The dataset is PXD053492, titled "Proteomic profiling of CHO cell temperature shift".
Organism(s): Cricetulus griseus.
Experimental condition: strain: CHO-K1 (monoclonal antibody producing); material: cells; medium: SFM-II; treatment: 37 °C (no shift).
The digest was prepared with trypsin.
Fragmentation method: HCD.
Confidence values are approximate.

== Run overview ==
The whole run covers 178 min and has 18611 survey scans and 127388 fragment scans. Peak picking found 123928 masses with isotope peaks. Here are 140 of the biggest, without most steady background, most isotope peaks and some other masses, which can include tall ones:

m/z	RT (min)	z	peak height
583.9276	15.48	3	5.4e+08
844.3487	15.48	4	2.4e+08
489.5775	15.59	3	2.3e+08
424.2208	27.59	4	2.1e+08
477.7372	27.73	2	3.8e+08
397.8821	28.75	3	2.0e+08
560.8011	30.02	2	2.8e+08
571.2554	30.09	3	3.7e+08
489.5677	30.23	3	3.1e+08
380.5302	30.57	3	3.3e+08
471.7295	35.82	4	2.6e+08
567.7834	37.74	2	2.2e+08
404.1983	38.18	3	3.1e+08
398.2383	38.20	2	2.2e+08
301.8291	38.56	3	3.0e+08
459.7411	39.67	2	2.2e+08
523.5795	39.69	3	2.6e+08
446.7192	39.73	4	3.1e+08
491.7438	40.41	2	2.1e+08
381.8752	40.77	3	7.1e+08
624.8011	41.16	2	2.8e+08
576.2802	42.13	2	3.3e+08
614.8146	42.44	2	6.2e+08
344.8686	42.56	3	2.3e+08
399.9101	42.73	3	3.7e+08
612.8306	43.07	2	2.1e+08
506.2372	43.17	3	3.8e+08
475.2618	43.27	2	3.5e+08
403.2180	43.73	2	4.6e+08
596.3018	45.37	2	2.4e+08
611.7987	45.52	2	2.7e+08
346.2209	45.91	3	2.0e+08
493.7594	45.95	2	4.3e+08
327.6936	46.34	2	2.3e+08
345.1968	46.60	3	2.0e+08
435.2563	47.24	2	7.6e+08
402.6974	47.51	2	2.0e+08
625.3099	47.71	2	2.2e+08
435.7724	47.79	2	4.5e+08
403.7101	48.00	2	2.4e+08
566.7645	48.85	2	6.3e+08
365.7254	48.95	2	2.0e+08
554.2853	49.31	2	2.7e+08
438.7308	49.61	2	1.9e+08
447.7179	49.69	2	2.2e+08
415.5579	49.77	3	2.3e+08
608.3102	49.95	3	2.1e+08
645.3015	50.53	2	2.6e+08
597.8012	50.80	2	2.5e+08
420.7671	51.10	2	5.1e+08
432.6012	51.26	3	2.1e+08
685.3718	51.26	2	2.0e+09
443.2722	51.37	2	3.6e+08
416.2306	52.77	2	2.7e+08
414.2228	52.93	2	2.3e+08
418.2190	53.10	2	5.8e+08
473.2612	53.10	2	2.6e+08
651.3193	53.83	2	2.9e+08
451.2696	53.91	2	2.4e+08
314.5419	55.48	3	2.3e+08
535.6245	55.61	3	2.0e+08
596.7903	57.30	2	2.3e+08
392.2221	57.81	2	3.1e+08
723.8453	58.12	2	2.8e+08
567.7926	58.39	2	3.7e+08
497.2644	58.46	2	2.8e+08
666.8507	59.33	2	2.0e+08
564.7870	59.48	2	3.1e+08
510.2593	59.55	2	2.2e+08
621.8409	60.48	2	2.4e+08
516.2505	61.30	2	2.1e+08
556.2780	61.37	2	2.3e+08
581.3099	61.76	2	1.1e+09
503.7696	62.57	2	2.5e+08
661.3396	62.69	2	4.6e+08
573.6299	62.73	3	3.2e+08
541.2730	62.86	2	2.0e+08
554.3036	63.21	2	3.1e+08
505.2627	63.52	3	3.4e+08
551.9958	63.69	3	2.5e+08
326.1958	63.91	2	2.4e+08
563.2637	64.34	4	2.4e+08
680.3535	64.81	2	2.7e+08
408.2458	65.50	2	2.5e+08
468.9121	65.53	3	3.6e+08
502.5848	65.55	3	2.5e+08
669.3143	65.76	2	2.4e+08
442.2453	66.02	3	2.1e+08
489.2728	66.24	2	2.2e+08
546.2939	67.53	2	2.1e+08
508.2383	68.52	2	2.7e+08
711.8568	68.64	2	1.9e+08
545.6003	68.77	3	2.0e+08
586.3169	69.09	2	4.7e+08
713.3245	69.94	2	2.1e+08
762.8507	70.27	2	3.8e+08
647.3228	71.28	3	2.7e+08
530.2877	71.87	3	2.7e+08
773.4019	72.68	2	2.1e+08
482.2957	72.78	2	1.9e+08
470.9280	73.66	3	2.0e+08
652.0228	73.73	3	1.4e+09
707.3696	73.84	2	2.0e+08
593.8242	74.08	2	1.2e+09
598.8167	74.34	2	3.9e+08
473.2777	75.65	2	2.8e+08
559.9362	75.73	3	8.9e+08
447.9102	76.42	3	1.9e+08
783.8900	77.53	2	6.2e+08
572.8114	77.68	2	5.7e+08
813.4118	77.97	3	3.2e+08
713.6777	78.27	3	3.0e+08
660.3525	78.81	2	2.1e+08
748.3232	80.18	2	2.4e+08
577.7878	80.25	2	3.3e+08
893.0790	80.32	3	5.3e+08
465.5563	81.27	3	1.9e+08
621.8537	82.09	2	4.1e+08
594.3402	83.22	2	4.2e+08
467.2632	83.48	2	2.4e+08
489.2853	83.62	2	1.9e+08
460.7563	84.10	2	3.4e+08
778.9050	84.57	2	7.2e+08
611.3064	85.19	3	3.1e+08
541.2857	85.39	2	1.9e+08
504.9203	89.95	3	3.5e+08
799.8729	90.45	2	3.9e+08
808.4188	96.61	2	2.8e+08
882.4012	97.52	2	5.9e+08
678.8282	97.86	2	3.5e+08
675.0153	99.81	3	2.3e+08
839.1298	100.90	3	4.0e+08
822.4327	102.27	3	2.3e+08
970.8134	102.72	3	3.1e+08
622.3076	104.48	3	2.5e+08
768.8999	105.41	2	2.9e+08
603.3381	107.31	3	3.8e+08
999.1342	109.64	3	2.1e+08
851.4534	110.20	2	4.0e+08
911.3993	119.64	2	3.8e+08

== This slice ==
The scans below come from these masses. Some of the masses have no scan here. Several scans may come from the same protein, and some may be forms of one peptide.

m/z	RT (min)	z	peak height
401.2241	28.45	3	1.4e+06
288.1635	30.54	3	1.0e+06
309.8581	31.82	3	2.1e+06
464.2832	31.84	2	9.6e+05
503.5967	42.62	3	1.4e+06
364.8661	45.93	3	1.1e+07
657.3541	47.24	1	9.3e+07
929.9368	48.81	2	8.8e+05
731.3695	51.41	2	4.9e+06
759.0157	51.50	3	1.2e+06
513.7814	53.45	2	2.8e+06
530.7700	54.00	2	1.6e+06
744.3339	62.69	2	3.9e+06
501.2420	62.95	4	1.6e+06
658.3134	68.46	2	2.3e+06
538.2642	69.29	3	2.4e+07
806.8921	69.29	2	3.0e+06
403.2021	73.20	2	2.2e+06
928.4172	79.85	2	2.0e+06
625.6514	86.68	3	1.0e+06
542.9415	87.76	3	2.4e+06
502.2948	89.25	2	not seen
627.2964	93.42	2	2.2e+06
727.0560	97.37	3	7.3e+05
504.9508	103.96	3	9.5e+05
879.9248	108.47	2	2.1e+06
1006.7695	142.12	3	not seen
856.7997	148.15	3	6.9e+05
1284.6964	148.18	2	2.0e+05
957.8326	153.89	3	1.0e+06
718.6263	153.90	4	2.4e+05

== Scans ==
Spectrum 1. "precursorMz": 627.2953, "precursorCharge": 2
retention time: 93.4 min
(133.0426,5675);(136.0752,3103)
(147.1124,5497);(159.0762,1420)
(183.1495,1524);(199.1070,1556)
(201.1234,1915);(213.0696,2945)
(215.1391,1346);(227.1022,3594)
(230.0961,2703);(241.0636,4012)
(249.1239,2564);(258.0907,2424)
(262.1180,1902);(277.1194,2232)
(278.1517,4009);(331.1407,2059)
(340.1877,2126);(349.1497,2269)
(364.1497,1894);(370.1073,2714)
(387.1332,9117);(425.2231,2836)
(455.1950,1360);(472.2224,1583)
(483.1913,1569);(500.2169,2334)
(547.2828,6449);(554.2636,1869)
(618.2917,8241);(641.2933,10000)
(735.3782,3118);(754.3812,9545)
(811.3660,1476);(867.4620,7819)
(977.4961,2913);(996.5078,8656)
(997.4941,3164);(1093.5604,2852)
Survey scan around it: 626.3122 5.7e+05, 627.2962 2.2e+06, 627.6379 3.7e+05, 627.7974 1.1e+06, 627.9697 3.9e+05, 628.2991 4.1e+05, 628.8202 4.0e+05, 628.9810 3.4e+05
Call: C[Carbamidomethyl]PELISEFMK (99%)
Source protein: Chromobox 5 (HP1 alpha, Q6E6J6)
Peak assignments: 641.2933 -> y5; 754.3812 -> y6; 387.1332 -> b3; 996.5078 -> y8; 618.2917 -> prec-H2O++; 867.4620 -> y7; 547.2828 -> y9++; 133.0426 -> a1; 147.1124 -> y1; 278.1517 -> y2; 227.1022 -> PE internal; 1093.5604 -> y9; 425.2231 -> y3; 230.0961 -> a2; 249.1239 -> EF-CO internal; 258.0907 -> b2; 500.2169 -> b4; 277.1194 -> EF internal; 340.1877 -> PEL internal; 201.1234 -> IS internal; 364.1497 -> SEF internal; 554.2636 -> y4; 472.2224 -> a4; 199.1070 -> PE-CO internal; 811.3660 -> b7-H2O

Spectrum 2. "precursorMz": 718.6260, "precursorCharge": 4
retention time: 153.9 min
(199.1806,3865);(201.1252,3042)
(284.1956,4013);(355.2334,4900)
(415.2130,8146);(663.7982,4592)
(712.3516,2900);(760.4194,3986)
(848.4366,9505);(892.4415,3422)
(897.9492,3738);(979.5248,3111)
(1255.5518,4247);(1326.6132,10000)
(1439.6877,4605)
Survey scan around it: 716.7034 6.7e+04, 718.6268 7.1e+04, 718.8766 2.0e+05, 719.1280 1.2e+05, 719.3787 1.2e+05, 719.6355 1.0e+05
Call: VGFQSFLSLVAGLIIACNDYFVVHMK (60%); or something else (40%)
Source protein: Protein S100-A10 (H671_1g3382, A0A061IKI0), if the peptide is right
Peak assignments: 1326.6132 -> y11; 848.4366 -> b8-H2O; 415.2130 -> y3; 355.2334 -> AGLI internal; 1439.6877 -> y12; 663.7982 -> y11++; 1255.5518 -> y10; 284.1956 -> LVA internal; 760.4194 -> y6; 979.5248 -> b9; 201.1252 -> LS internal

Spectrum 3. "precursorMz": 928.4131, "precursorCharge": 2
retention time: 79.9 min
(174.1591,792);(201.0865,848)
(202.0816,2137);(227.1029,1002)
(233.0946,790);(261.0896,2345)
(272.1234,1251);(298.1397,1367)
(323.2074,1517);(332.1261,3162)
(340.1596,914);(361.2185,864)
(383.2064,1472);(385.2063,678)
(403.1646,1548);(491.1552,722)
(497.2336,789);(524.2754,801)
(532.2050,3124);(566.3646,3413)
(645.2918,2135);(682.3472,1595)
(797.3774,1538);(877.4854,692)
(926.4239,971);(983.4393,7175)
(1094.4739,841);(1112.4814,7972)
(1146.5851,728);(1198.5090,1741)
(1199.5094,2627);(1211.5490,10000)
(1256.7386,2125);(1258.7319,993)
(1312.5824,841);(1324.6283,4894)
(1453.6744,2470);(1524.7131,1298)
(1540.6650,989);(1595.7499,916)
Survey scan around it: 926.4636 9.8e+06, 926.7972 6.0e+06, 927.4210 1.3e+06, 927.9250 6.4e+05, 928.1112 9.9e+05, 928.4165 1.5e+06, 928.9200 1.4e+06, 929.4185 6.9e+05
Call: MEAAEIVEGEDSAYSVR (90%)
Source protein: Filamin-C isoform 3 (H671_1g2304, A0A061IKT3)
Peak assignments: 1211.5490 -> y11; 1112.4814 -> y10; 983.4393 -> y9; 1324.6283 -> y12; 332.1261 -> b3; 532.2050 -> b5; 1453.6744 -> y13; 261.0896 -> b2; 645.2918 -> b6; 682.3472 -> y6; 403.1646 -> b4; 797.3774 -> y7; 1524.7131 -> y14; 272.1234 -> EAA internal; 926.4239 -> y8; 1595.7499 -> y15; 361.2185 -> y3; 201.0865 -> EA internal; 1094.4739 -> y10-H2O; 524.2754 -> y4; 233.0946 -> a2; 385.2063 -> AAEI internal

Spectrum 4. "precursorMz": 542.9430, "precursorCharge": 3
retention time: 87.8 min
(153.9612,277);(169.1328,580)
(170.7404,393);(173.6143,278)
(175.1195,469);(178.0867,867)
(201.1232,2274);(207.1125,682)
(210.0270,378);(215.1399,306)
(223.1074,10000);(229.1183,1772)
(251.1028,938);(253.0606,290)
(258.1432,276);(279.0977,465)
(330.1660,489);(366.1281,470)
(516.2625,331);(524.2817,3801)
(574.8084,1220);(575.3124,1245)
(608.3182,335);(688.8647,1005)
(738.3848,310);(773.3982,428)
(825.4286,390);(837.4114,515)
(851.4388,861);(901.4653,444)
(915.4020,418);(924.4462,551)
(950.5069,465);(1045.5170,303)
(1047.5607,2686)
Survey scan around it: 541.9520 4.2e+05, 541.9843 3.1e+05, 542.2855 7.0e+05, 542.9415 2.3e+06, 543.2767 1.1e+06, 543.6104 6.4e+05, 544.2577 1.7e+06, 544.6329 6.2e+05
Call: SYDLTPVDKFWQK (99%)
Source protein: Sec1 family domain-containing protein 1 (H671_5g15095, A0A061I230)
Peak assignments: 223.1074 -> a2; 524.2817 -> y8++; 1047.5607 -> y8; 201.1232 -> DL-CO internal; 229.1183 -> DL internal; 575.3124 -> y9++ isotope; 574.8084 -> y9++; 688.8647 -> y11++; 251.1028 -> b2; 851.4388 -> y6; 330.1660 -> DLT internal; 366.1281 -> b3; 950.5069 -> y7; 279.0977 -> YD internal; 773.3982 -> PVDKFW internal; 608.3182 -> y4; 215.1399 -> LT internal; 258.1432 -> y2-NH3

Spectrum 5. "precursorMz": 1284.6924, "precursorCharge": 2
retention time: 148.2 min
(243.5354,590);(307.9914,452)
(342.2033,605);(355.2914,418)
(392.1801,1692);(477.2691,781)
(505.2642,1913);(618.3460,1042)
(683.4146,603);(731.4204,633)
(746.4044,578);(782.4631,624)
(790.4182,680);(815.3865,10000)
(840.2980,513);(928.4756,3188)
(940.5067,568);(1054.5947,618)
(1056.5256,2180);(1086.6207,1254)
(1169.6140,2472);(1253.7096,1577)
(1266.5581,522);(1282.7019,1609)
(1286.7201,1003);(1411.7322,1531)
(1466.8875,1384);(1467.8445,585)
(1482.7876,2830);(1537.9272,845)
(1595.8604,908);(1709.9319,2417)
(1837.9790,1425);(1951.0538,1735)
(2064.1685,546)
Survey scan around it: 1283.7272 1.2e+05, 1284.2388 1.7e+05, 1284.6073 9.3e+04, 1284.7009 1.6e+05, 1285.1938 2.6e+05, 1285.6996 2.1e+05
Call: LYDIILQNLAELLQLPGLEEDR (99%)
Source protein: Signal recognition particle subunit SRP68 (Srp68, A0A9J7GBS4)
Peak assignments: 815.3865 -> y7; 928.4756 -> y8; 1482.7876 -> y13; 1169.6140 -> y10; 1709.9319 -> y15; 1056.5256 -> y9; 505.2642 -> b4; 1951.0538 -> y17; 392.1801 -> b3; 1282.7019 -> y11; 1411.7322 -> y12; 1837.9790 -> y16; 1086.6207 -> b9; 618.3460 -> b5; 1286.7201 -> b11; 1595.8604 -> y14; 477.2691 -> a4; 731.4204 -> b6; 342.2033 -> DII internal; 2064.1685 -> y18

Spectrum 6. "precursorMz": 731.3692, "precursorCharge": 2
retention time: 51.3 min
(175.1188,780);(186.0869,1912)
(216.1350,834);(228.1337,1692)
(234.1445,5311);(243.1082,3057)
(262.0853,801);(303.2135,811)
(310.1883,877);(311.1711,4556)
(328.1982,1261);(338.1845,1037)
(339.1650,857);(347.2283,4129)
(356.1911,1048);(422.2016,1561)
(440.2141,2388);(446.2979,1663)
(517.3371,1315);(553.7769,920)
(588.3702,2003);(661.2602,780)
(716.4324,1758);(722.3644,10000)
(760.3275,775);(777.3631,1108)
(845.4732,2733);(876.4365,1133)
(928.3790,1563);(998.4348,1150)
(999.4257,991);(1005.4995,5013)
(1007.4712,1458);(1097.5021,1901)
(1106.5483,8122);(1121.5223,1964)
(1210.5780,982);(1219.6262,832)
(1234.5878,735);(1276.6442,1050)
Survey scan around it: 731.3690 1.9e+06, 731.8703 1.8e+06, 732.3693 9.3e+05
Call: QGGITC[Carbamidomethyl]EQAAVISK (99%)
Source protein: COMM domain-containing protein 1 (Commd1, G3HDR1)
Peak assignments: 722.3644 -> prec-H2O++; 1106.5483 -> y10; 234.1445 -> y2; 1005.4995 -> y9; 347.2283 -> y3; 243.1082 -> b3; 845.4732 -> y8; 440.2141 -> b5-NH3; 588.3702 -> y6; 186.0869 -> b2; 1097.5021 -> b11-H2O; 716.4324 -> y7; 228.1337 -> GGI internal; 446.2979 -> y4; 928.3790 -> b9-NH3; 517.3371 -> y5; 328.1982 -> a4; 998.4348 -> b10-H2O; 1276.6442 -> y12; 356.1911 -> b4; 338.1845 -> b4-H2O; 999.4257 -> b10-NH3; 1210.5780 -> b12-H2O; 553.7769 -> y10++; 339.1650 -> b4-NH3; 216.1350 -> y2-H2O; 1219.6262 -> y11; 262.0853 -> TC[Carbamidomethyl] internal

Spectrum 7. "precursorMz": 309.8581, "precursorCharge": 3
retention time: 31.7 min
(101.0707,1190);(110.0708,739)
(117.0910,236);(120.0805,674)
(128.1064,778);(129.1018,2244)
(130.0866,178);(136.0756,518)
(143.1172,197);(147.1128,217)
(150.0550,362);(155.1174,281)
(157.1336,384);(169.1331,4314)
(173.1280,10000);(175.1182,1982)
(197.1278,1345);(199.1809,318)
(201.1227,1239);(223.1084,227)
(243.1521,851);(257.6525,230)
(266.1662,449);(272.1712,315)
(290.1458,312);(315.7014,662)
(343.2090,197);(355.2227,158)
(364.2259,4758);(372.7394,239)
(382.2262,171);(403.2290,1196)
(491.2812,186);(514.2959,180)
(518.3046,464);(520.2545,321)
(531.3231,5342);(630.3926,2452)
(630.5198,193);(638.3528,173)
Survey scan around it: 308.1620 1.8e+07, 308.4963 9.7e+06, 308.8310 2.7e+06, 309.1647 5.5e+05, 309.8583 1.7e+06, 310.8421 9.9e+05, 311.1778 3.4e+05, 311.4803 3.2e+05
Call: TVPVKIDR (99%)
Source protein: Signal recognition particle subunit SRP68 (Srp68, A0A9J7GBS4)
Peak assignments: 173.1280 -> a2; 531.3231 -> y4; 364.2259 -> y6++; 169.1331 -> VP-CO internal; 630.3926 -> y5; 175.1182 -> y1; 197.1278 -> VP internal; 201.1227 -> b2; 403.2290 -> y3; 243.1521 -> y6+++; 315.7014 -> y5++; 266.1662 -> y4++; 290.1458 -> y2; 257.6525 -> y4-NH3++; 514.2959 -> y4-NH3; 355.2227 -> y6-H2O++

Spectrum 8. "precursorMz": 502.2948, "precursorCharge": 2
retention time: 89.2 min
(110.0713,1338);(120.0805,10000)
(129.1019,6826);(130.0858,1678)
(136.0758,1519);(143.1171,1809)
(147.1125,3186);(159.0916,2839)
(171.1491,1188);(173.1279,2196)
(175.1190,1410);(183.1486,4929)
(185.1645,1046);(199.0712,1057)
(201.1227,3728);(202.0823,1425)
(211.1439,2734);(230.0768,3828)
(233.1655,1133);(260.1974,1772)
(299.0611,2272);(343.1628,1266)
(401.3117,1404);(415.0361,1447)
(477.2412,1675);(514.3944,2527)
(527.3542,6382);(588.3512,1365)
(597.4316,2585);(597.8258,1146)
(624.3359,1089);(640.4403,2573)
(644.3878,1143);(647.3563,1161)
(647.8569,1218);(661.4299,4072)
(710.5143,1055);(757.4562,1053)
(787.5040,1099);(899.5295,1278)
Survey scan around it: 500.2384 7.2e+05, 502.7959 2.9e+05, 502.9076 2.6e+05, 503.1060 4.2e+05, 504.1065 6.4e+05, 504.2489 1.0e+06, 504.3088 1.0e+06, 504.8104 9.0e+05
Call: ESFLGPILK (99%)
Source protein: NOC2 like nucleolar associated transcriptional repressor (Noc2l, G3IJ36)
Peak assignments: 120.0805 -> Imm-F; 129.1019 -> y1-H2O; 527.3542 -> y5; 147.1125 -> y1; 640.4403 -> y6; 260.1974 -> y2; 130.0858 -> y1-NH3; 477.2412 -> b4; 787.5040 -> y7; 199.0712 -> b2-H2O

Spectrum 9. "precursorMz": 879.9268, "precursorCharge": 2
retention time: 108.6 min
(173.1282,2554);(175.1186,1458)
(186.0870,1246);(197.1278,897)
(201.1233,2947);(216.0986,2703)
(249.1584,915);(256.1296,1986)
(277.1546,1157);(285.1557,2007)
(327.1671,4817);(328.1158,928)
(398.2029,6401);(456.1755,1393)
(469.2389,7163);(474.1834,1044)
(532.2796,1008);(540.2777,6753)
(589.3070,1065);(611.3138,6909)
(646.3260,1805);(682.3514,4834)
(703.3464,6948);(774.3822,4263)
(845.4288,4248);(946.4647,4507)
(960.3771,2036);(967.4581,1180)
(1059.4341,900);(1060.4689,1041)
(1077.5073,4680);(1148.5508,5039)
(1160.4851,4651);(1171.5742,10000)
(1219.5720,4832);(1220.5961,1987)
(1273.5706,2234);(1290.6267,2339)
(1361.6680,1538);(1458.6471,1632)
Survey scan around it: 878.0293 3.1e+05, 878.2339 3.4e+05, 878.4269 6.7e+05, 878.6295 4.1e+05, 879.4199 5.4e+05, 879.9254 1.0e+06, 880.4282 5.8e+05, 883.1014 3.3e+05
Call: [Acetyl]-AAAAAAAAAMTAAGGGGAGTAR (99%)
Source protein: ADP-ribosylhydrolase ARH3 (Adprs, A0A8C2N2N6)
Peak assignments: 469.2389 -> b6; 703.3464 -> y9; 611.3138 -> b8; 540.2777 -> b7; 398.2029 -> b5; 1148.5508 -> y14; 682.3514 -> b9; 1219.5720 -> y15; 327.1671 -> b4; 1077.5073 -> y13; 946.4647 -> y12; 774.3822 -> y10; 845.4288 -> y11; 1290.6267 -> y16; 1273.5706 -> y16-NH3; 285.1557 -> AAAA internal; 256.1296 -> b3; 646.3260 -> y8; 1361.6680 -> y17; 175.1186 -> y1; 186.0870 -> AGG internal; 967.4581 -> b12-H2O; 589.3070 -> y7; 1060.4689 -> y13-NH3; 532.2796 -> y6

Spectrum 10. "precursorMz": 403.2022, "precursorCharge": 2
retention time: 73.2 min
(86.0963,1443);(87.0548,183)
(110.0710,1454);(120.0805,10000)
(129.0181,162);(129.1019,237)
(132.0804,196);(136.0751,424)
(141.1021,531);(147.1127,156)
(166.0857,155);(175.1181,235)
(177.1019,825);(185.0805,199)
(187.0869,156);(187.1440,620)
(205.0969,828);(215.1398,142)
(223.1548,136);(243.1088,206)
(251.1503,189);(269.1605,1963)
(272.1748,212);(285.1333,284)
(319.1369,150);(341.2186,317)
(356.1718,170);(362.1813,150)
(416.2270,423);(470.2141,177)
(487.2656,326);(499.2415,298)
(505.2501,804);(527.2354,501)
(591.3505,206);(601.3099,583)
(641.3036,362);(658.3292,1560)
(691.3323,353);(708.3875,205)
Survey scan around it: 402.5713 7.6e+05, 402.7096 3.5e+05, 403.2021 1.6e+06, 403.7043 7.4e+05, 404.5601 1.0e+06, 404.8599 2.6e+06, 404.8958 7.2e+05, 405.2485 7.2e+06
Call: FGNAFHL (98%)
Source protein: Pre-mRNA-processing-splicing factor 8 (Prpf8, A0A9J7GDA7)
Peak assignments: 120.0805 -> Imm-F; 269.1605 -> y2; 658.3292 -> y6; 110.0710 -> Imm-H; 86.0963 -> Imm-L/I; 205.0969 -> b2; 177.1019 -> a2; 601.3099 -> y5; 416.2270 -> y3; 641.3036 -> y6-NH3; 487.2656 -> y4; 285.1333 -> FH internal; 243.1088 -> GNA internal; 251.1503 -> y2-H2O; 87.0548 -> Imm-N; 470.2141 -> NAFH internal; 356.1718 -> AFH internal; 187.0869 -> b2-H2O; 319.1369 -> b3

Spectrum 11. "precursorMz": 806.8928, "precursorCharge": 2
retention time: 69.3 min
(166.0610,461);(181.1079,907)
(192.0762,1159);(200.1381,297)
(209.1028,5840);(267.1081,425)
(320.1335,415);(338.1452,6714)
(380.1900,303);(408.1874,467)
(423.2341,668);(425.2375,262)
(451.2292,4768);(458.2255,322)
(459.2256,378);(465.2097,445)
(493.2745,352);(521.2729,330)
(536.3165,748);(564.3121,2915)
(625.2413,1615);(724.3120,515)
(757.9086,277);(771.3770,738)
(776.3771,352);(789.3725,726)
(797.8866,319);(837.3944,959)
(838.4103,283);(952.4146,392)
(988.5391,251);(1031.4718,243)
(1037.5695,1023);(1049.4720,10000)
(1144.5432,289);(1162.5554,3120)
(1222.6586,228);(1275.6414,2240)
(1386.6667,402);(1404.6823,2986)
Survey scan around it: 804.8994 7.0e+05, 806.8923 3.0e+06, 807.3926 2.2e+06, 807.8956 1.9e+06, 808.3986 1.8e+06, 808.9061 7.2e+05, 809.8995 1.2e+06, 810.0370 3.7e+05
Call: AHEILPDLVC[Carbamidomethyl]C[Carbamidomethyl]SAK (99%)
Source protein: T-complex protein 1 subunit theta (Cct8, A0A8C2QC84)
Peak assignments: 1049.4720 -> y9; 338.1452 -> b3; 209.1028 -> b2; 451.2292 -> b4; 1162.5554 -> y10; 1404.6823 -> y12; 564.3121 -> b5; 1275.6414 -> y11; 625.2413 -> y5; 837.3944 -> y7; 181.1079 -> a2; 536.3165 -> a5; 771.3770 -> y13++; 423.2341 -> a4; 724.3120 -> y6; 465.2097 -> y4; 267.1081 -> HE internal; 320.1335 -> b3-H2O; 1386.6667 -> y12-H2O; 952.4146 -> y8; 493.2745 -> HEIL internal; 797.8866 -> prec-H2O++; 380.1900 -> HEI internal; 200.1381 -> y2-H2O; 1144.5432 -> y10-H2O; 425.2375 -> PDLV internal; 988.5391 -> b9

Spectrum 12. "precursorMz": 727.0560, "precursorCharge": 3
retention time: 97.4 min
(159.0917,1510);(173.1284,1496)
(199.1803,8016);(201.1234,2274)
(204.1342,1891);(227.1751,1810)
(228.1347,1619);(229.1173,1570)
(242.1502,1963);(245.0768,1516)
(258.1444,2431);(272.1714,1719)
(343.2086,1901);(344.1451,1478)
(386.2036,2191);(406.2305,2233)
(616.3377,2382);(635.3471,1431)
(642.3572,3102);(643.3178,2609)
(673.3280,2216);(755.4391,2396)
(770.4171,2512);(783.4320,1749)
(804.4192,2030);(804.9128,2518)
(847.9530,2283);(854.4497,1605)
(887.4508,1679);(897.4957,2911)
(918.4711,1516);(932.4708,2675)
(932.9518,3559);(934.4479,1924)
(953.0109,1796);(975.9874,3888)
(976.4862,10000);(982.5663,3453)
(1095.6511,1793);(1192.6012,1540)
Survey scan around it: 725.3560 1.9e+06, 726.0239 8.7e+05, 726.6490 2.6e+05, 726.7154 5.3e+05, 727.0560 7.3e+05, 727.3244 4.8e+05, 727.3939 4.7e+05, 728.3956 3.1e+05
Call: SGLQVEDLNQLNIIHVTGTK (90%)
Source protein: Folylpolyglutamate synthase, mitochondrial (FPGS, Q924L9)
Peak assignments: 982.5663 -> y9; 642.3572 -> y6; 897.4957 -> y16++; 258.1444 -> b3; 755.4391 -> y7; 847.9530 -> y15++; 406.2305 -> y4; 386.2036 -> b4; 953.0109 -> y17-NH3++; 1095.6511 -> y10; 783.4320 -> y14++; 344.1451 -> VED internal

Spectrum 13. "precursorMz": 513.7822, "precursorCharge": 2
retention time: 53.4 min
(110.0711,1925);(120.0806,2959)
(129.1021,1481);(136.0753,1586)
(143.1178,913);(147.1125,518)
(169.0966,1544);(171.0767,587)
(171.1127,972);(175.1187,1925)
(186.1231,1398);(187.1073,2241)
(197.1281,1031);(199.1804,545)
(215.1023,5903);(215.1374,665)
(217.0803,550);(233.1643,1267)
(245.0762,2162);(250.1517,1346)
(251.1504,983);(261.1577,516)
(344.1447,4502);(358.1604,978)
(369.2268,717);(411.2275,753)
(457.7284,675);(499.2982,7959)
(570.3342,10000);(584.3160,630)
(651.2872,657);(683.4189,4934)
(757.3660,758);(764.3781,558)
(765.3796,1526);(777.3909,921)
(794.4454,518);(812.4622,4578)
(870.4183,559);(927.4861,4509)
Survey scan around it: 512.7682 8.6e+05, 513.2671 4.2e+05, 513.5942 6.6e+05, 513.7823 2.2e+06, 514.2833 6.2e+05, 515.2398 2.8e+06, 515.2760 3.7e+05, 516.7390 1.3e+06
Call: VDEIAPNIR (99%)
Source protein: Signal recognition particle subunit SRP68 (Srp68, A0A9J7GBS4)
Peak assignments: 570.3342 -> y5; 499.2982 -> y4; 215.1023 -> b2; 683.4189 -> y6; 812.4622 -> y7; 927.4861 -> y8; 344.1447 -> b3; 187.1073 -> a2; 245.0762 -> DE internal; 175.1187 -> y1; 169.0966 -> AP internal; 250.1517 -> y4++; 358.1604 -> DEI internal; 217.0803 -> DE-CO internal; 794.4454 -> y7-H2O

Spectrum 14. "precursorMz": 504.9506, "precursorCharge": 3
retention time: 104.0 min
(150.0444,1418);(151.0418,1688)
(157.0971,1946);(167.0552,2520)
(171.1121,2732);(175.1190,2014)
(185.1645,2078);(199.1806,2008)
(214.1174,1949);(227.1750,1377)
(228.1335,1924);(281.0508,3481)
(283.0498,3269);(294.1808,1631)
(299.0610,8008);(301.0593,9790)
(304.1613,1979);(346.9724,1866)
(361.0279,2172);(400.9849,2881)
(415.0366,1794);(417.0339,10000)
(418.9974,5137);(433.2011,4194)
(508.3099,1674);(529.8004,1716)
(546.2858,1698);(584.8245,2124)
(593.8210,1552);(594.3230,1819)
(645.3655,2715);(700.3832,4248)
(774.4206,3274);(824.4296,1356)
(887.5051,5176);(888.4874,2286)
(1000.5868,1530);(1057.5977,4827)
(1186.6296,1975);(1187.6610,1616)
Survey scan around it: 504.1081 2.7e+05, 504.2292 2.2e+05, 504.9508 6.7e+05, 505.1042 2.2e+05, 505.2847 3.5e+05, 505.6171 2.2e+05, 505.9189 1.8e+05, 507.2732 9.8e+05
Call: LGGVEGILEHTLFK (99%)
Source protein: Pre-mRNA-processing-splicing factor 8 (Prpf8, A0A9J7GDA7)
Peak assignments: 887.5051 -> y7; 1057.5977 -> y9; 700.3832 -> y13++; 774.4206 -> y6; 171.1121 -> b2; 645.3655 -> y5; 584.8245 -> y10-H2O++; 1186.6296 -> y10; 214.1174 -> GGV internal; 228.1335 -> b3; 594.3230 -> y10++ isotope; 508.3099 -> y4; 294.1808 -> y2; 593.8210 -> y10++; 1000.5868 -> y8

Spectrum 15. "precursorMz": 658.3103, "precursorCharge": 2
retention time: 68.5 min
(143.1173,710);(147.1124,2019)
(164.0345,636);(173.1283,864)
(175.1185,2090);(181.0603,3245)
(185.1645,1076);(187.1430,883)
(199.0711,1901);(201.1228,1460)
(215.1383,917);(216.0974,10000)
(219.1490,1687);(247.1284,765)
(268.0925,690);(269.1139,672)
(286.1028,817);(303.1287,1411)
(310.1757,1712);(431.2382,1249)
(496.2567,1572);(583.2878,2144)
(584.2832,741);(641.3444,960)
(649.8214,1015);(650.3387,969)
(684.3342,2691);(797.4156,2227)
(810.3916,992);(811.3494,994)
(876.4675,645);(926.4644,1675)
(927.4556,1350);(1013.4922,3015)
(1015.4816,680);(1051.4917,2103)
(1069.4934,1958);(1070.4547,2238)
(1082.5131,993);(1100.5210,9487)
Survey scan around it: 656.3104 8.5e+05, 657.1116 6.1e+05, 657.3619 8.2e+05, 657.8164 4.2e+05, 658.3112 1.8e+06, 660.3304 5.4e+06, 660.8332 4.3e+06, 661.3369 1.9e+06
Call: SQSSELTSWYK (99%)
Source protein: HBS1-like protein (Hbs1l, A0A8C2N341)
Peak assignments: 216.0974 -> b2; 1100.5210 -> y9; 1013.4922 -> y8; 684.3342 -> y5; 797.4156 -> y6; 583.2878 -> y4; 147.1124 -> y1; 199.0711 -> b2-NH3; 310.1757 -> y2; 926.4644 -> y7; 496.2567 -> y3; 303.1287 -> b3; 1082.5131 -> y9-H2O; 215.1383 -> LT internal; 187.1430 -> LT-CO internal; 286.1028 -> b3-NH3

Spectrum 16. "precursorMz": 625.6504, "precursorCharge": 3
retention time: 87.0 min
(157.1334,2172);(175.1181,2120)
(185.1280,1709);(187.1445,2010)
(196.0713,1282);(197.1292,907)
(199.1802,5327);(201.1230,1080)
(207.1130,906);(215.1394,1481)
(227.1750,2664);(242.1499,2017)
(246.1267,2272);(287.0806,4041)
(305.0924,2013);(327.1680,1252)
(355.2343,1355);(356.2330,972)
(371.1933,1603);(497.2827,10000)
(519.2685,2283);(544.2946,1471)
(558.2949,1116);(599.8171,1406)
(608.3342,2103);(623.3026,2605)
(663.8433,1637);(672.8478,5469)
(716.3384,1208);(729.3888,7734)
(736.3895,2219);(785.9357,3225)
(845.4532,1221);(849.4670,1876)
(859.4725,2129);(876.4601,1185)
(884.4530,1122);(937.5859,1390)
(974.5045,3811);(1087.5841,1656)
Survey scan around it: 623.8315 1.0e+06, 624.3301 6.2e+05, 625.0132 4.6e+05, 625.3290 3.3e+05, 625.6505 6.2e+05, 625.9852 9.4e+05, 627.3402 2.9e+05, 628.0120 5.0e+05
Call: GSC[Carbamidomethyl]LLEQIDSFKPPQR (99%)
Source protein: HBS1-like protein (Hbs1l, A0A8C2N341)
Peak assignments: 497.2827 -> y4; 729.3888 -> y12++; 672.8478 -> y11++; 199.1802 -> LL-CO internal; 287.0806 -> b3-H2O; 974.5045 -> y8; 785.9357 -> y13++; 227.1750 -> LL internal; 859.4725 -> y7; 175.1181 -> y1; 608.3342 -> y10++; 242.1499 -> QI internal; 305.0924 -> b3; 1087.5841 -> y9; 663.8433 -> y11-H2O++; 371.1933 -> LEQ internal; 544.2946 -> y9++; 599.8171 -> y10-NH3++

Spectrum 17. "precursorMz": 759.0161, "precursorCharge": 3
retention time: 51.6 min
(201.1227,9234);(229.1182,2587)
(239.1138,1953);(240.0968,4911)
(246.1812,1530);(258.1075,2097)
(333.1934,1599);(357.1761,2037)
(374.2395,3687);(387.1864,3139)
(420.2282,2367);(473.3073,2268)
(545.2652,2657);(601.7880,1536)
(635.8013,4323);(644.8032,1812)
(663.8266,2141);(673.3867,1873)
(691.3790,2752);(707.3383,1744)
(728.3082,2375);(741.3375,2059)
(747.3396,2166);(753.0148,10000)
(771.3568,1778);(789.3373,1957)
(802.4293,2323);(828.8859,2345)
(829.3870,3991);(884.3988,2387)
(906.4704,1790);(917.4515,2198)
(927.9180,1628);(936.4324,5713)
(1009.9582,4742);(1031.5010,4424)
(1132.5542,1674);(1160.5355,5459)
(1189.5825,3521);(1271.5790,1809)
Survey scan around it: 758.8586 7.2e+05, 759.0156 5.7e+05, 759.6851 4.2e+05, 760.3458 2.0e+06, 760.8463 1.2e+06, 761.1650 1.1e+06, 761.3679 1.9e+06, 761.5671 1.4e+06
Call: QQFSQDQSHGPESQGTIC[Carbamidomethyl]LK (99%)
Source protein: Nucleolar and spindle-associated protein 1 (Nusap1, G3H104)
Peak assignments: 753.0148 -> prec-H2O+++; 936.4324 -> y17++; 240.0968 -> b2-NH3; 1009.9582 -> y18++; 829.3870 -> y15++ isotope; 1189.5825 -> y11; 691.3790 -> y6; 884.3988 -> y16-NH3++; 420.2282 -> y3; 828.8859 -> y15++; 663.8266 -> y12++; 239.1138 -> b2-H2O; 906.4704 -> y8; 707.3383 -> y13++; 1132.5542 -> y10; 927.9180 -> y17-NH3++
Probably co-isolated: DIQENDEEAVQVK (2+), giving 229.1182 -> b2; 246.1812 -> y2; 357.1761 -> b3; 374.2395 -> y3; 473.3073 -> y4; 673.3867 -> y6; 802.4293 -> y7; 917.4515 -> y8; 1031.5010 -> y9; 1160.5355 -> y10

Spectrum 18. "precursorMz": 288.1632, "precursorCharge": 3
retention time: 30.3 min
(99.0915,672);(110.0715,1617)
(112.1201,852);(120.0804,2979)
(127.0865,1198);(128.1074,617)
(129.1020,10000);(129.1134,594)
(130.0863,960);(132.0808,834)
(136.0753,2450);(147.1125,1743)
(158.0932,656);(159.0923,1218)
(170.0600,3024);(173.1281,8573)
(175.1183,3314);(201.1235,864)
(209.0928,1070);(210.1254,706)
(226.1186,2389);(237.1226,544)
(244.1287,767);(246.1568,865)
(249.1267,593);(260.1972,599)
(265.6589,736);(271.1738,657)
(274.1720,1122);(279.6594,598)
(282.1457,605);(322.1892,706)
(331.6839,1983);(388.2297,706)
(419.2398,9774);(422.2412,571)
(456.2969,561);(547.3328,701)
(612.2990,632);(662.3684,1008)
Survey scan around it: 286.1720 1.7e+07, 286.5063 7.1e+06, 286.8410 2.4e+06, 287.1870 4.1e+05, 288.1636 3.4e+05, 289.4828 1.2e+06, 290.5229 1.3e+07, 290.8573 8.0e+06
Call: SIDKPFR (99%)
Source protein: HBS1-like protein (Hbs1l, A0A8C2N341)
Peak assignments: 419.2398 -> y3; 173.1281 -> a2; 175.1183 -> y1; 120.0804 -> Imm-F; 331.6839 -> y5++; 274.1720 -> y4++; 662.3684 -> y5; 201.1235 -> b2; 244.1287 -> DK internal; 265.6589 -> y4-NH3++; 210.1254 -> y3++; 322.1892 -> y2; 388.2297 -> y6++; 547.3328 -> y4; 158.0932 -> y1-NH3; 129.1134 -> Imm-R

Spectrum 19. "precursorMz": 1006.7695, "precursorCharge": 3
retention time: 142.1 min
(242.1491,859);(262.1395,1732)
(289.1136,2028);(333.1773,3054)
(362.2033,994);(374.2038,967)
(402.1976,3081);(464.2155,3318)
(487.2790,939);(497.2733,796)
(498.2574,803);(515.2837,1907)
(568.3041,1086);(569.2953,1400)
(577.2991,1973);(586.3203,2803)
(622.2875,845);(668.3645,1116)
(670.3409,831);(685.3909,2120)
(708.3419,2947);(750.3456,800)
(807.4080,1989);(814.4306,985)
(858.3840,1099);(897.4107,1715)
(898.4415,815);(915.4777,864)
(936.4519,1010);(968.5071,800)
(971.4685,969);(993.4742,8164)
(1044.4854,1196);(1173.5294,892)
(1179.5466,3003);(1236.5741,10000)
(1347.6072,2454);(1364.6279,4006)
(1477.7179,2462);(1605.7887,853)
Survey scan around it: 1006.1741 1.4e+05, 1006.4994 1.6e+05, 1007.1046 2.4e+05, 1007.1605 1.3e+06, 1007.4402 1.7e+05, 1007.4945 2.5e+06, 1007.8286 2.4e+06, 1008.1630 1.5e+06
Call: SVYEEDFEAPFLEMSAEFFQMESQK (90%)
Source protein: Cullin-3 (Cul3, A0A8C2MSD2)
Peak assignments: 897.4107 -> y7; 1044.4854 -> y8; 362.2033 -> y3; 1173.5294 -> y9; 622.2875 -> y5; 750.3456 -> y6
Probably co-isolated: SSNLLAVETAGLEEQLQGWGEVMLMADK (3+), giving 262.1395 -> y2; 289.1136 -> b3; 333.1773 -> y3; 402.1976 -> b4; 464.2155 -> y4; 515.2837 -> b5; 577.2991 -> y5; 586.3203 -> b6; 685.3909 -> b7; 708.3419 -> y6; 807.4080 -> y7; 814.4306 -> b8; 915.4777 -> b9; 936.4519 -> y8; 993.4742 -> y9; 1236.5741 -> y11; 1364.6279 -> y12; 1477.7179 -> y13; 1605.7887 -> y14

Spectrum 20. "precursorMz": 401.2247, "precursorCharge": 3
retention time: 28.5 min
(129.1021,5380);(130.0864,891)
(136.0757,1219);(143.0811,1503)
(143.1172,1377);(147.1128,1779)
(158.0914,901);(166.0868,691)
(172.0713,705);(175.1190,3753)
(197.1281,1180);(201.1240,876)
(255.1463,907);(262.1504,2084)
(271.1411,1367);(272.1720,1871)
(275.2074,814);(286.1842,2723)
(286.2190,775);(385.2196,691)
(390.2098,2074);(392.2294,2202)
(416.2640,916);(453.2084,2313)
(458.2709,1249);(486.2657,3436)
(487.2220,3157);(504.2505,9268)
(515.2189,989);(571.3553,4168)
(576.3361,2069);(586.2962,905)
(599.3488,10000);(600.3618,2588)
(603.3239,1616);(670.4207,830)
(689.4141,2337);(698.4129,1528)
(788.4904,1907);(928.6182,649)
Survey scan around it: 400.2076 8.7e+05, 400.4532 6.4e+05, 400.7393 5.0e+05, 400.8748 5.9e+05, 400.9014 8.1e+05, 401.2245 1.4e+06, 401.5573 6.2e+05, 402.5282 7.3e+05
Call: IRESLVNQSR (99%)
Source protein: COMM domain-containing protein 1 (Commd1, G3HDR1)
Peak assignments: 599.3488 -> b5; 504.2505 -> y4; 571.3553 -> a5; 175.1190 -> y1; 486.2657 -> b4; 487.2220 -> y4-NH3; 262.1504 -> y2; 390.2098 -> y3; 603.3239 -> y5; 698.4129 -> b6; 458.2709 -> a4; 586.2962 -> y5-NH3; 158.0914 -> y1-NH3; 201.1240 -> SL internal; 670.4207 -> a6

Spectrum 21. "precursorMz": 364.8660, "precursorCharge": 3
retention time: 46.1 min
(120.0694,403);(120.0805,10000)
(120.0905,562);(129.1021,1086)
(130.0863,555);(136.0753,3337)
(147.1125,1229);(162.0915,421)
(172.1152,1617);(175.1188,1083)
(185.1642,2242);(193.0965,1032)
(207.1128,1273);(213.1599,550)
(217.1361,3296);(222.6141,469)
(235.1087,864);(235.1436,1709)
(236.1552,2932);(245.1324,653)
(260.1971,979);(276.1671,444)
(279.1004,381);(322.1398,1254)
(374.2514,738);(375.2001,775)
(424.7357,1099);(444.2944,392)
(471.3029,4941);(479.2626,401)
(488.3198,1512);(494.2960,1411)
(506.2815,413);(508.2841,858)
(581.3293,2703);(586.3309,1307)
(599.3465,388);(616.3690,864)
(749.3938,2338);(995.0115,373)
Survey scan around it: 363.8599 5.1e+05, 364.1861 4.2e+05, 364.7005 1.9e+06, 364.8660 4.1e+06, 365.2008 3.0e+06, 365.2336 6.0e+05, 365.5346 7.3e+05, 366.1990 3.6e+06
Call: MLVYDPAKR (99%)
Source protein: Cell division control protein 2-like (Cdk1, G3HVL1)
Peak assignments: 471.3029 -> y4; 136.0753 -> Imm-Y; 217.1361 -> a2; 236.1552 -> y4++; 749.3938 -> y6; 586.3309 -> y5; 424.7357 -> y7++; 175.1188 -> y1; 375.2001 -> y6++; 374.2514 -> y3; 245.1324 -> b2

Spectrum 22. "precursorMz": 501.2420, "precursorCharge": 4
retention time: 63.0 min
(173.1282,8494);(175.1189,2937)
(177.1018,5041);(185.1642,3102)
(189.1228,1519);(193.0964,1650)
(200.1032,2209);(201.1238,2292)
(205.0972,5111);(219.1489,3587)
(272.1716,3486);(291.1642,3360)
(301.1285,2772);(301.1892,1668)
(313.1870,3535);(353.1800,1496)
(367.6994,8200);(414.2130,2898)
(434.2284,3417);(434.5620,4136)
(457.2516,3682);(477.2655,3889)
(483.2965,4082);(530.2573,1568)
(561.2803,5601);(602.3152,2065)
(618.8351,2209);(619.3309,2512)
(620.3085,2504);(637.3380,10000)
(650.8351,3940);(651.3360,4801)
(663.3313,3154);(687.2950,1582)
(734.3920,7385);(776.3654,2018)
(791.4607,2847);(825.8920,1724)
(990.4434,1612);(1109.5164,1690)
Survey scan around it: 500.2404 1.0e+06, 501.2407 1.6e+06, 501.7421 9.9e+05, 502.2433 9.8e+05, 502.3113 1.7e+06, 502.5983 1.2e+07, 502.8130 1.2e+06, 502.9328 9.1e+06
Call: FGFVDAQKEDMPPEHVR (90%)
Source protein: Pre-mRNA-processing-splicing factor 8 (Prpf8, A0A9J7GDA7)
Peak assignments: 637.3380 -> y5; 367.6994 -> y6++; 734.3920 -> y6; 205.0972 -> b2; 177.1018 -> a2; 175.1189 -> y1; 619.3309 -> y5-H2O; 620.3085 -> y5-NH3; 776.3654 -> y13++; 825.8920 -> y14++; 1109.5164 -> y9
Probably co-isolated: HYLFYDGESVSGK (3+), giving 291.1642 -> y3; 301.1285 -> b2; 414.2130 -> b3; 477.2655 -> y5; 561.2803 -> b4; 663.3313 -> y7

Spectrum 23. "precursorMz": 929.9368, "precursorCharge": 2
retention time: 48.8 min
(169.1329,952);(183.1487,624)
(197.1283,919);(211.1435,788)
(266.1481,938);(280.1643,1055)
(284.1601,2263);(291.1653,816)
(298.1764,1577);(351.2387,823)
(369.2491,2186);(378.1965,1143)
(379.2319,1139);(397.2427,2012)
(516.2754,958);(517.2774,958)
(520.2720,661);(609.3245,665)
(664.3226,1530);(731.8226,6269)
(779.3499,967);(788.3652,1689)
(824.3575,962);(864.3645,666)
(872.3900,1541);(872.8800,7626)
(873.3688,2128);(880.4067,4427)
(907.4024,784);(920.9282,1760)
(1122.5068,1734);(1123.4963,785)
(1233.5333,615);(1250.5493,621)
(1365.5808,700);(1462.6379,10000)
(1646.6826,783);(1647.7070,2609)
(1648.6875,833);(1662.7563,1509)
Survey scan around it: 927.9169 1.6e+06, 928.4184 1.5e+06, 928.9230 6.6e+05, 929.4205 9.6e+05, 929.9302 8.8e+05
Call: VPSLPDQSQQDGSAASSGK (99%)
Source protein: Nucleolar and spindle-associated protein 1 (Nusap1, G3H104)
Peak assignments: 1462.6379 -> y15; 731.8226 -> y15++; 880.4067 -> y18++; 284.1601 -> b3; 369.2491 -> a4; 397.2427 -> b4; 920.9282 -> prec-H2O++; 1122.5068 -> y12; 788.3652 -> y16++; 298.1764 -> PSL internal; 664.3226 -> y8; 1662.7563 -> y17; 378.1965 -> y4; 379.2319 -> b4-H2O; 280.1643 -> PSL-H2O internal; 779.3499 -> y9; 169.1329 -> a2; 266.1481 -> b3-H2O; 197.1283 -> b2; 291.1653 -> y3; 211.1435 -> LP internal; 907.4024 -> y10; 1365.5808 -> y14; 609.3245 -> b6; 520.2720 -> y6; 183.1487 -> LP-CO internal; 1250.5493 -> y13; 1233.5333 -> y13-NH3

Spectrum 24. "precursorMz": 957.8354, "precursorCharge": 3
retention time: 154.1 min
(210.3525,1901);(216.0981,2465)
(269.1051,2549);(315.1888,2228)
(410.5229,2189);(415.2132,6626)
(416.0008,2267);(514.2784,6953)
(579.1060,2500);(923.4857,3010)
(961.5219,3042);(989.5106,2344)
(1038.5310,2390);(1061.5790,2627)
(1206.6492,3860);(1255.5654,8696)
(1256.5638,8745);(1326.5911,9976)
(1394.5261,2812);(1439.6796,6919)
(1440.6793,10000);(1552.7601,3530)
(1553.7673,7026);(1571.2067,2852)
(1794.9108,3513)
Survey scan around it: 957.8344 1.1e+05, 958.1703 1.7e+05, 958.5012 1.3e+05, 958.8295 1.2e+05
Call: VGFQSFLSLVAGLIIACNDYFVVHMK (90%)
Source protein: Protein S100-A10 (H671_1g3382, A0A061IKI0)
Peak assignments: 1440.6793 -> y12 isotope; 1326.5911 -> y11; 1256.5638 -> y10 isotope; 1255.5654 -> y10; 514.2784 -> y4; 1439.6796 -> y12; 415.2132 -> y3; 1206.6492 -> b12; 1552.7601 -> y13; 961.5219 -> b9-H2O; 923.4857 -> y7; 1061.5790 -> b10-NH3; 269.1051 -> HM internal; 216.0981 -> QS internal; 1038.5310 -> y19-NH3++

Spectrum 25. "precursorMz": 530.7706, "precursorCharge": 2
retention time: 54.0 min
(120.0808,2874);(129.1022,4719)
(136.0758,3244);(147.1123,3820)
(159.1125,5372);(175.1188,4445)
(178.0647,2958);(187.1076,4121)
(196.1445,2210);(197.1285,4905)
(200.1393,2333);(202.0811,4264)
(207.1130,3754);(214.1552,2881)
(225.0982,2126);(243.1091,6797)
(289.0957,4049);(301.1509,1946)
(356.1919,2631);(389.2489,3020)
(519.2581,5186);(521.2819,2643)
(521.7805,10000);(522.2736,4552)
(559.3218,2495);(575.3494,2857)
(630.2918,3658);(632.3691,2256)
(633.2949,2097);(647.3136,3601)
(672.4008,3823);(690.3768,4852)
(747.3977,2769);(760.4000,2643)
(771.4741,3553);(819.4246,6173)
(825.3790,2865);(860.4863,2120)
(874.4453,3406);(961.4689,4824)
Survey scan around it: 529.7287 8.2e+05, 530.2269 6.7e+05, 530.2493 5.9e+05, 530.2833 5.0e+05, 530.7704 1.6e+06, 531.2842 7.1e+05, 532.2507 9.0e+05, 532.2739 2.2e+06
Call: VSNLQYLHS (99%)
Source protein: Signal recognition particle subunit SRP68 (Srp68, A0A9J7GBS4)
Peak assignments: 243.1091 -> y2; 159.1125 -> a2; 519.2581 -> y4; 961.4689 -> y8; 187.1076 -> b2; 630.2918 -> y5-NH3; 647.3136 -> y5; 874.4453 -> y7; 136.0758 -> Imm-Y; 760.4000 -> y6; 356.1919 -> y3; 225.0982 -> y2-H2O; 301.1509 -> b3

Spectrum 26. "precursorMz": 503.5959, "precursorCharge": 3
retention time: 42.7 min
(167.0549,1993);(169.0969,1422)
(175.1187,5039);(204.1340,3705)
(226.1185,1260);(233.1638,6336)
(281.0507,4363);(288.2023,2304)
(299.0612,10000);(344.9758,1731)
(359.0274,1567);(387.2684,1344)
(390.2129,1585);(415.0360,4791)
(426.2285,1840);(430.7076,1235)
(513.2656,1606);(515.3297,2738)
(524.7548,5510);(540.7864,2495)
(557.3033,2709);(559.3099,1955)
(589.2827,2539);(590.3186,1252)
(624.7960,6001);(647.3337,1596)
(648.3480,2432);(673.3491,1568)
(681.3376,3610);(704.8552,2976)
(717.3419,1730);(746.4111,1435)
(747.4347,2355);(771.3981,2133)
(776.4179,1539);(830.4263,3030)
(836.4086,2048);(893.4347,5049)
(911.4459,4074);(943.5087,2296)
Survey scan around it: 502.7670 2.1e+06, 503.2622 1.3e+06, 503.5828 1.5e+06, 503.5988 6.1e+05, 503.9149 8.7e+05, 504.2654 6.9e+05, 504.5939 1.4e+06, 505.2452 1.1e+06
Call: SPQLSPQDVTTHAK (60%); or VDNEAIYVIC[Carbamidomethyl]RR isolated at M+1 (20%); or something else (20%)
More than one sequence is compatible with the scan.
Source protein: Pre-mRNA-processing-splicing factor 8 (Prpf8, A0A9J7GDA7), if the peptide is right
Peak assignments for the leading candidate: 557.3033 -> y5; 771.3981 -> y7; 426.2285 -> b4; 513.2656 -> b5

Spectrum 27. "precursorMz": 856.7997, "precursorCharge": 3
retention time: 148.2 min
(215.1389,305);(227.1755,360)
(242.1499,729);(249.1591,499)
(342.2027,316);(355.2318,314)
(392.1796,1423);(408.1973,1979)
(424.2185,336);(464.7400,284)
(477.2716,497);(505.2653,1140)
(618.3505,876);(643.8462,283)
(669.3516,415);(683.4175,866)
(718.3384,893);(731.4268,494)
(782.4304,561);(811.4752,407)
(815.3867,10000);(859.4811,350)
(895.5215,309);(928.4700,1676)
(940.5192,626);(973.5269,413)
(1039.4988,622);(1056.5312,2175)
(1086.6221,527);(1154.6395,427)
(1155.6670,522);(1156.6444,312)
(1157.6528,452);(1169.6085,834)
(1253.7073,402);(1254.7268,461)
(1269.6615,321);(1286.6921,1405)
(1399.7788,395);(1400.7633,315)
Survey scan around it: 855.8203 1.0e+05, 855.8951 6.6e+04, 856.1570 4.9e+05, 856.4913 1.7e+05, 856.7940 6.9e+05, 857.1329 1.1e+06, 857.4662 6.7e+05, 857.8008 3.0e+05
Same neutral mass as scan 5, at another charge and at about the same time. Recurring here: that scan's b5, b6, b9, b11, y7, y8, y9 and y10.
Call: LYDIILQNLAELLQLPGLEEDR (99%)
Source protein: Signal recognition particle subunit SRP68 (Srp68, A0A9J7GBS4)
Peak assignments: 815.3867 -> y7; 1056.5312 -> y9; 408.1973 -> y7++; 928.4700 -> y8; 392.1796 -> b3; 1286.6921 -> b11; 505.2653 -> b4; 718.3384 -> y6; 618.3505 -> b5; 1169.6085 -> y10; 242.1499 -> LQ internal; 1039.4988 -> y9-NH3; 1086.6221 -> b9; 249.1591 -> a2; 477.2716 -> a4; 731.4268 -> b6; 1157.6528 -> b10; 973.5269 -> b8; 1399.7788 -> b12; 227.1755 -> II internal; 859.4811 -> b7; 1269.6615 -> b11-NH3; 342.2027 -> DII internal; 355.2318 -> ILQ internal; 464.7400 -> y8++

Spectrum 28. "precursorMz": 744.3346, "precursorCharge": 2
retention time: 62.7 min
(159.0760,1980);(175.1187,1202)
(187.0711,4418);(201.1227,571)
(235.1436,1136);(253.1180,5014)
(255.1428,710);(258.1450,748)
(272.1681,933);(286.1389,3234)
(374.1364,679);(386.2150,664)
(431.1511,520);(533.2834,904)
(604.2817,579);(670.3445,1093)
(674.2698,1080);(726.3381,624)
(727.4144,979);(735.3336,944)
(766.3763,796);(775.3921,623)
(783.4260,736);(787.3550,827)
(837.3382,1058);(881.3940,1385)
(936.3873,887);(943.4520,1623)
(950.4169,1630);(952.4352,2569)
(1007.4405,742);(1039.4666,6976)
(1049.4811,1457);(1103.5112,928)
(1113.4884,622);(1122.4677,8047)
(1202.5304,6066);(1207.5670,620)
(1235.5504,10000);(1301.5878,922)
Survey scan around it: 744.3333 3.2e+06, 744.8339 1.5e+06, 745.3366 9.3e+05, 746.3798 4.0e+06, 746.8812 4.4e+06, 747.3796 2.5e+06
Call: GEVYSADREDLYA (99%)
Source protein: Pre-mRNA-processing-splicing factor 8 (Prpf8, A0A9J7GDA7)
Peak assignments: 1235.5504 -> b11; 1122.4677 -> b10; 1039.4666 -> y9; 1202.5304 -> y10; 253.1180 -> y2; 187.0711 -> b2; 286.1389 -> b3; 952.4352 -> y8; 159.0760 -> a2; 881.3940 -> y7; 735.3336 -> prec-H2O++; 1301.5878 -> y11; 766.3763 -> y6; 258.1450 -> a3; 1007.4405 -> b9

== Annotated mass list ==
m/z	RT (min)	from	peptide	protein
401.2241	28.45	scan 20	IRESLVNQSR	Commd1
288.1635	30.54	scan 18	SIDKPFR	Hbs1l
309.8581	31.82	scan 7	TVPVKIDR	Srp68
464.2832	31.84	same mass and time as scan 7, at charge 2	TVPVKIDR	Srp68
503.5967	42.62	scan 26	SPQLSPQDVTTHAK (uncertain)	Prpf8, if the peptide is right
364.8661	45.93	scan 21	MLVYDPAKR	Cdk1
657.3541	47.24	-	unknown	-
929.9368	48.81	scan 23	VPSLPDQSQQDGSAASSGK	Nusap1
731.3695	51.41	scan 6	QGGITC[Carbamidomethyl]EQAAVISK	Commd1
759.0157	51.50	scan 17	QQFSQDQSHGPESQGTIC[Carbamidomethyl]LK	Nusap1
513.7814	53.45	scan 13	VDEIAPNIR	Srp68
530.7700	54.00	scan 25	VSNLQYLHS	Srp68
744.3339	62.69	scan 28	GEVYSADREDLYA	Prpf8
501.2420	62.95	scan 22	FGFVDAQKEDMPPEHVR	Prpf8
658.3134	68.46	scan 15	SQSSELTSWYK	Hbs1l
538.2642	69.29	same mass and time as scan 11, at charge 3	AHEILPDLVC[Carbamidomethyl]C[Carbamidomethyl]SAK	Cct8
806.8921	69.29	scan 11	AHEILPDLVC[Carbamidomethyl]C[Carbamidomethyl]SAK	Cct8
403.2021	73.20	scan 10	FGNAFHL	Prpf8
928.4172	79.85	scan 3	MEAAEIVEGEDSAYSVR	Filamin-C isoform 3 (A0A061IKT3)
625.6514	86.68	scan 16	GSC[Carbamidomethyl]LLEQIDSFKPPQR	Hbs1l
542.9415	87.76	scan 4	SYDLTPVDKFWQK	Sec1 family domain-containing protein 1 (A0A061I230)
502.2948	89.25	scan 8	ESFLGPILK	Noc2l
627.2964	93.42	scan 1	C[Carbamidomethyl]PELISEFMK	HP1 alpha
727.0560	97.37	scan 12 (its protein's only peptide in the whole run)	SGLQVEDLNQLNIIHVTGTK	FPGS (rests on one peptide)
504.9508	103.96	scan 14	LGGVEGILEHTLFK	Prpf8
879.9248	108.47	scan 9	[Acetyl]-AAAAAAAAAMTAAGGGGAGTAR	Adprs
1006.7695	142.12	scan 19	SVYEEDFEAPFLEMSAEFFQMESQK	Cul3
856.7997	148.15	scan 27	LYDIILQNLAELLQLPGLEEDR	Srp68
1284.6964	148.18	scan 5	LYDIILQNLAELLQLPGLEEDR	Srp68
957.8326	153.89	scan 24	VGFQSFLSLVAGLIIACNDYFVVHMK	Protein S100-A10 (A0A061IKI0)
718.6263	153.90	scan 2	VGFQSFLSLVAGLIIACNDYFVVHMK (uncertain)	Protein S100-A10 (A0A061IKI0), if the peptide is right

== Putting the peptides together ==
- Scans 5, 7, 13, 25 and 27: 4 peptides of Signal recognition particle subunit SRP68 (Srp68, A0A9J7GBS4). These scans cover residues 236-244, 301-308, 372-380 and 426-447 of its 625 residues.
- Scans 6 and 20: 2 peptides of COMM domain-containing protein 1 (Commd1, G3HDR1). These scans cover residues 82-95 and 104-113 of its 188 residues.
- Scans 10, 14, 22 and 28: 4 peptides of Pre-mRNA-processing-splicing factor 8 (Prpf8, A0A9J7GDA7). These scans cover residues 51-67, 540-546, 1478-1491 and 2323-2335 of its 2335 residues. Scan 26 may belong here too.
- Scans 15, 16 and 18: 3 peptides of HBS1-like protein (Hbs1l, A0A8C2N341). These scans cover residues 454-487 of its 682 residues.
- Scans 17 and 23: 2 peptides of Nucleolar and spindle-associated protein 1 (Nusap1, G3H104). These scans cover residues 132-150 and 250-269 of its 448 residues.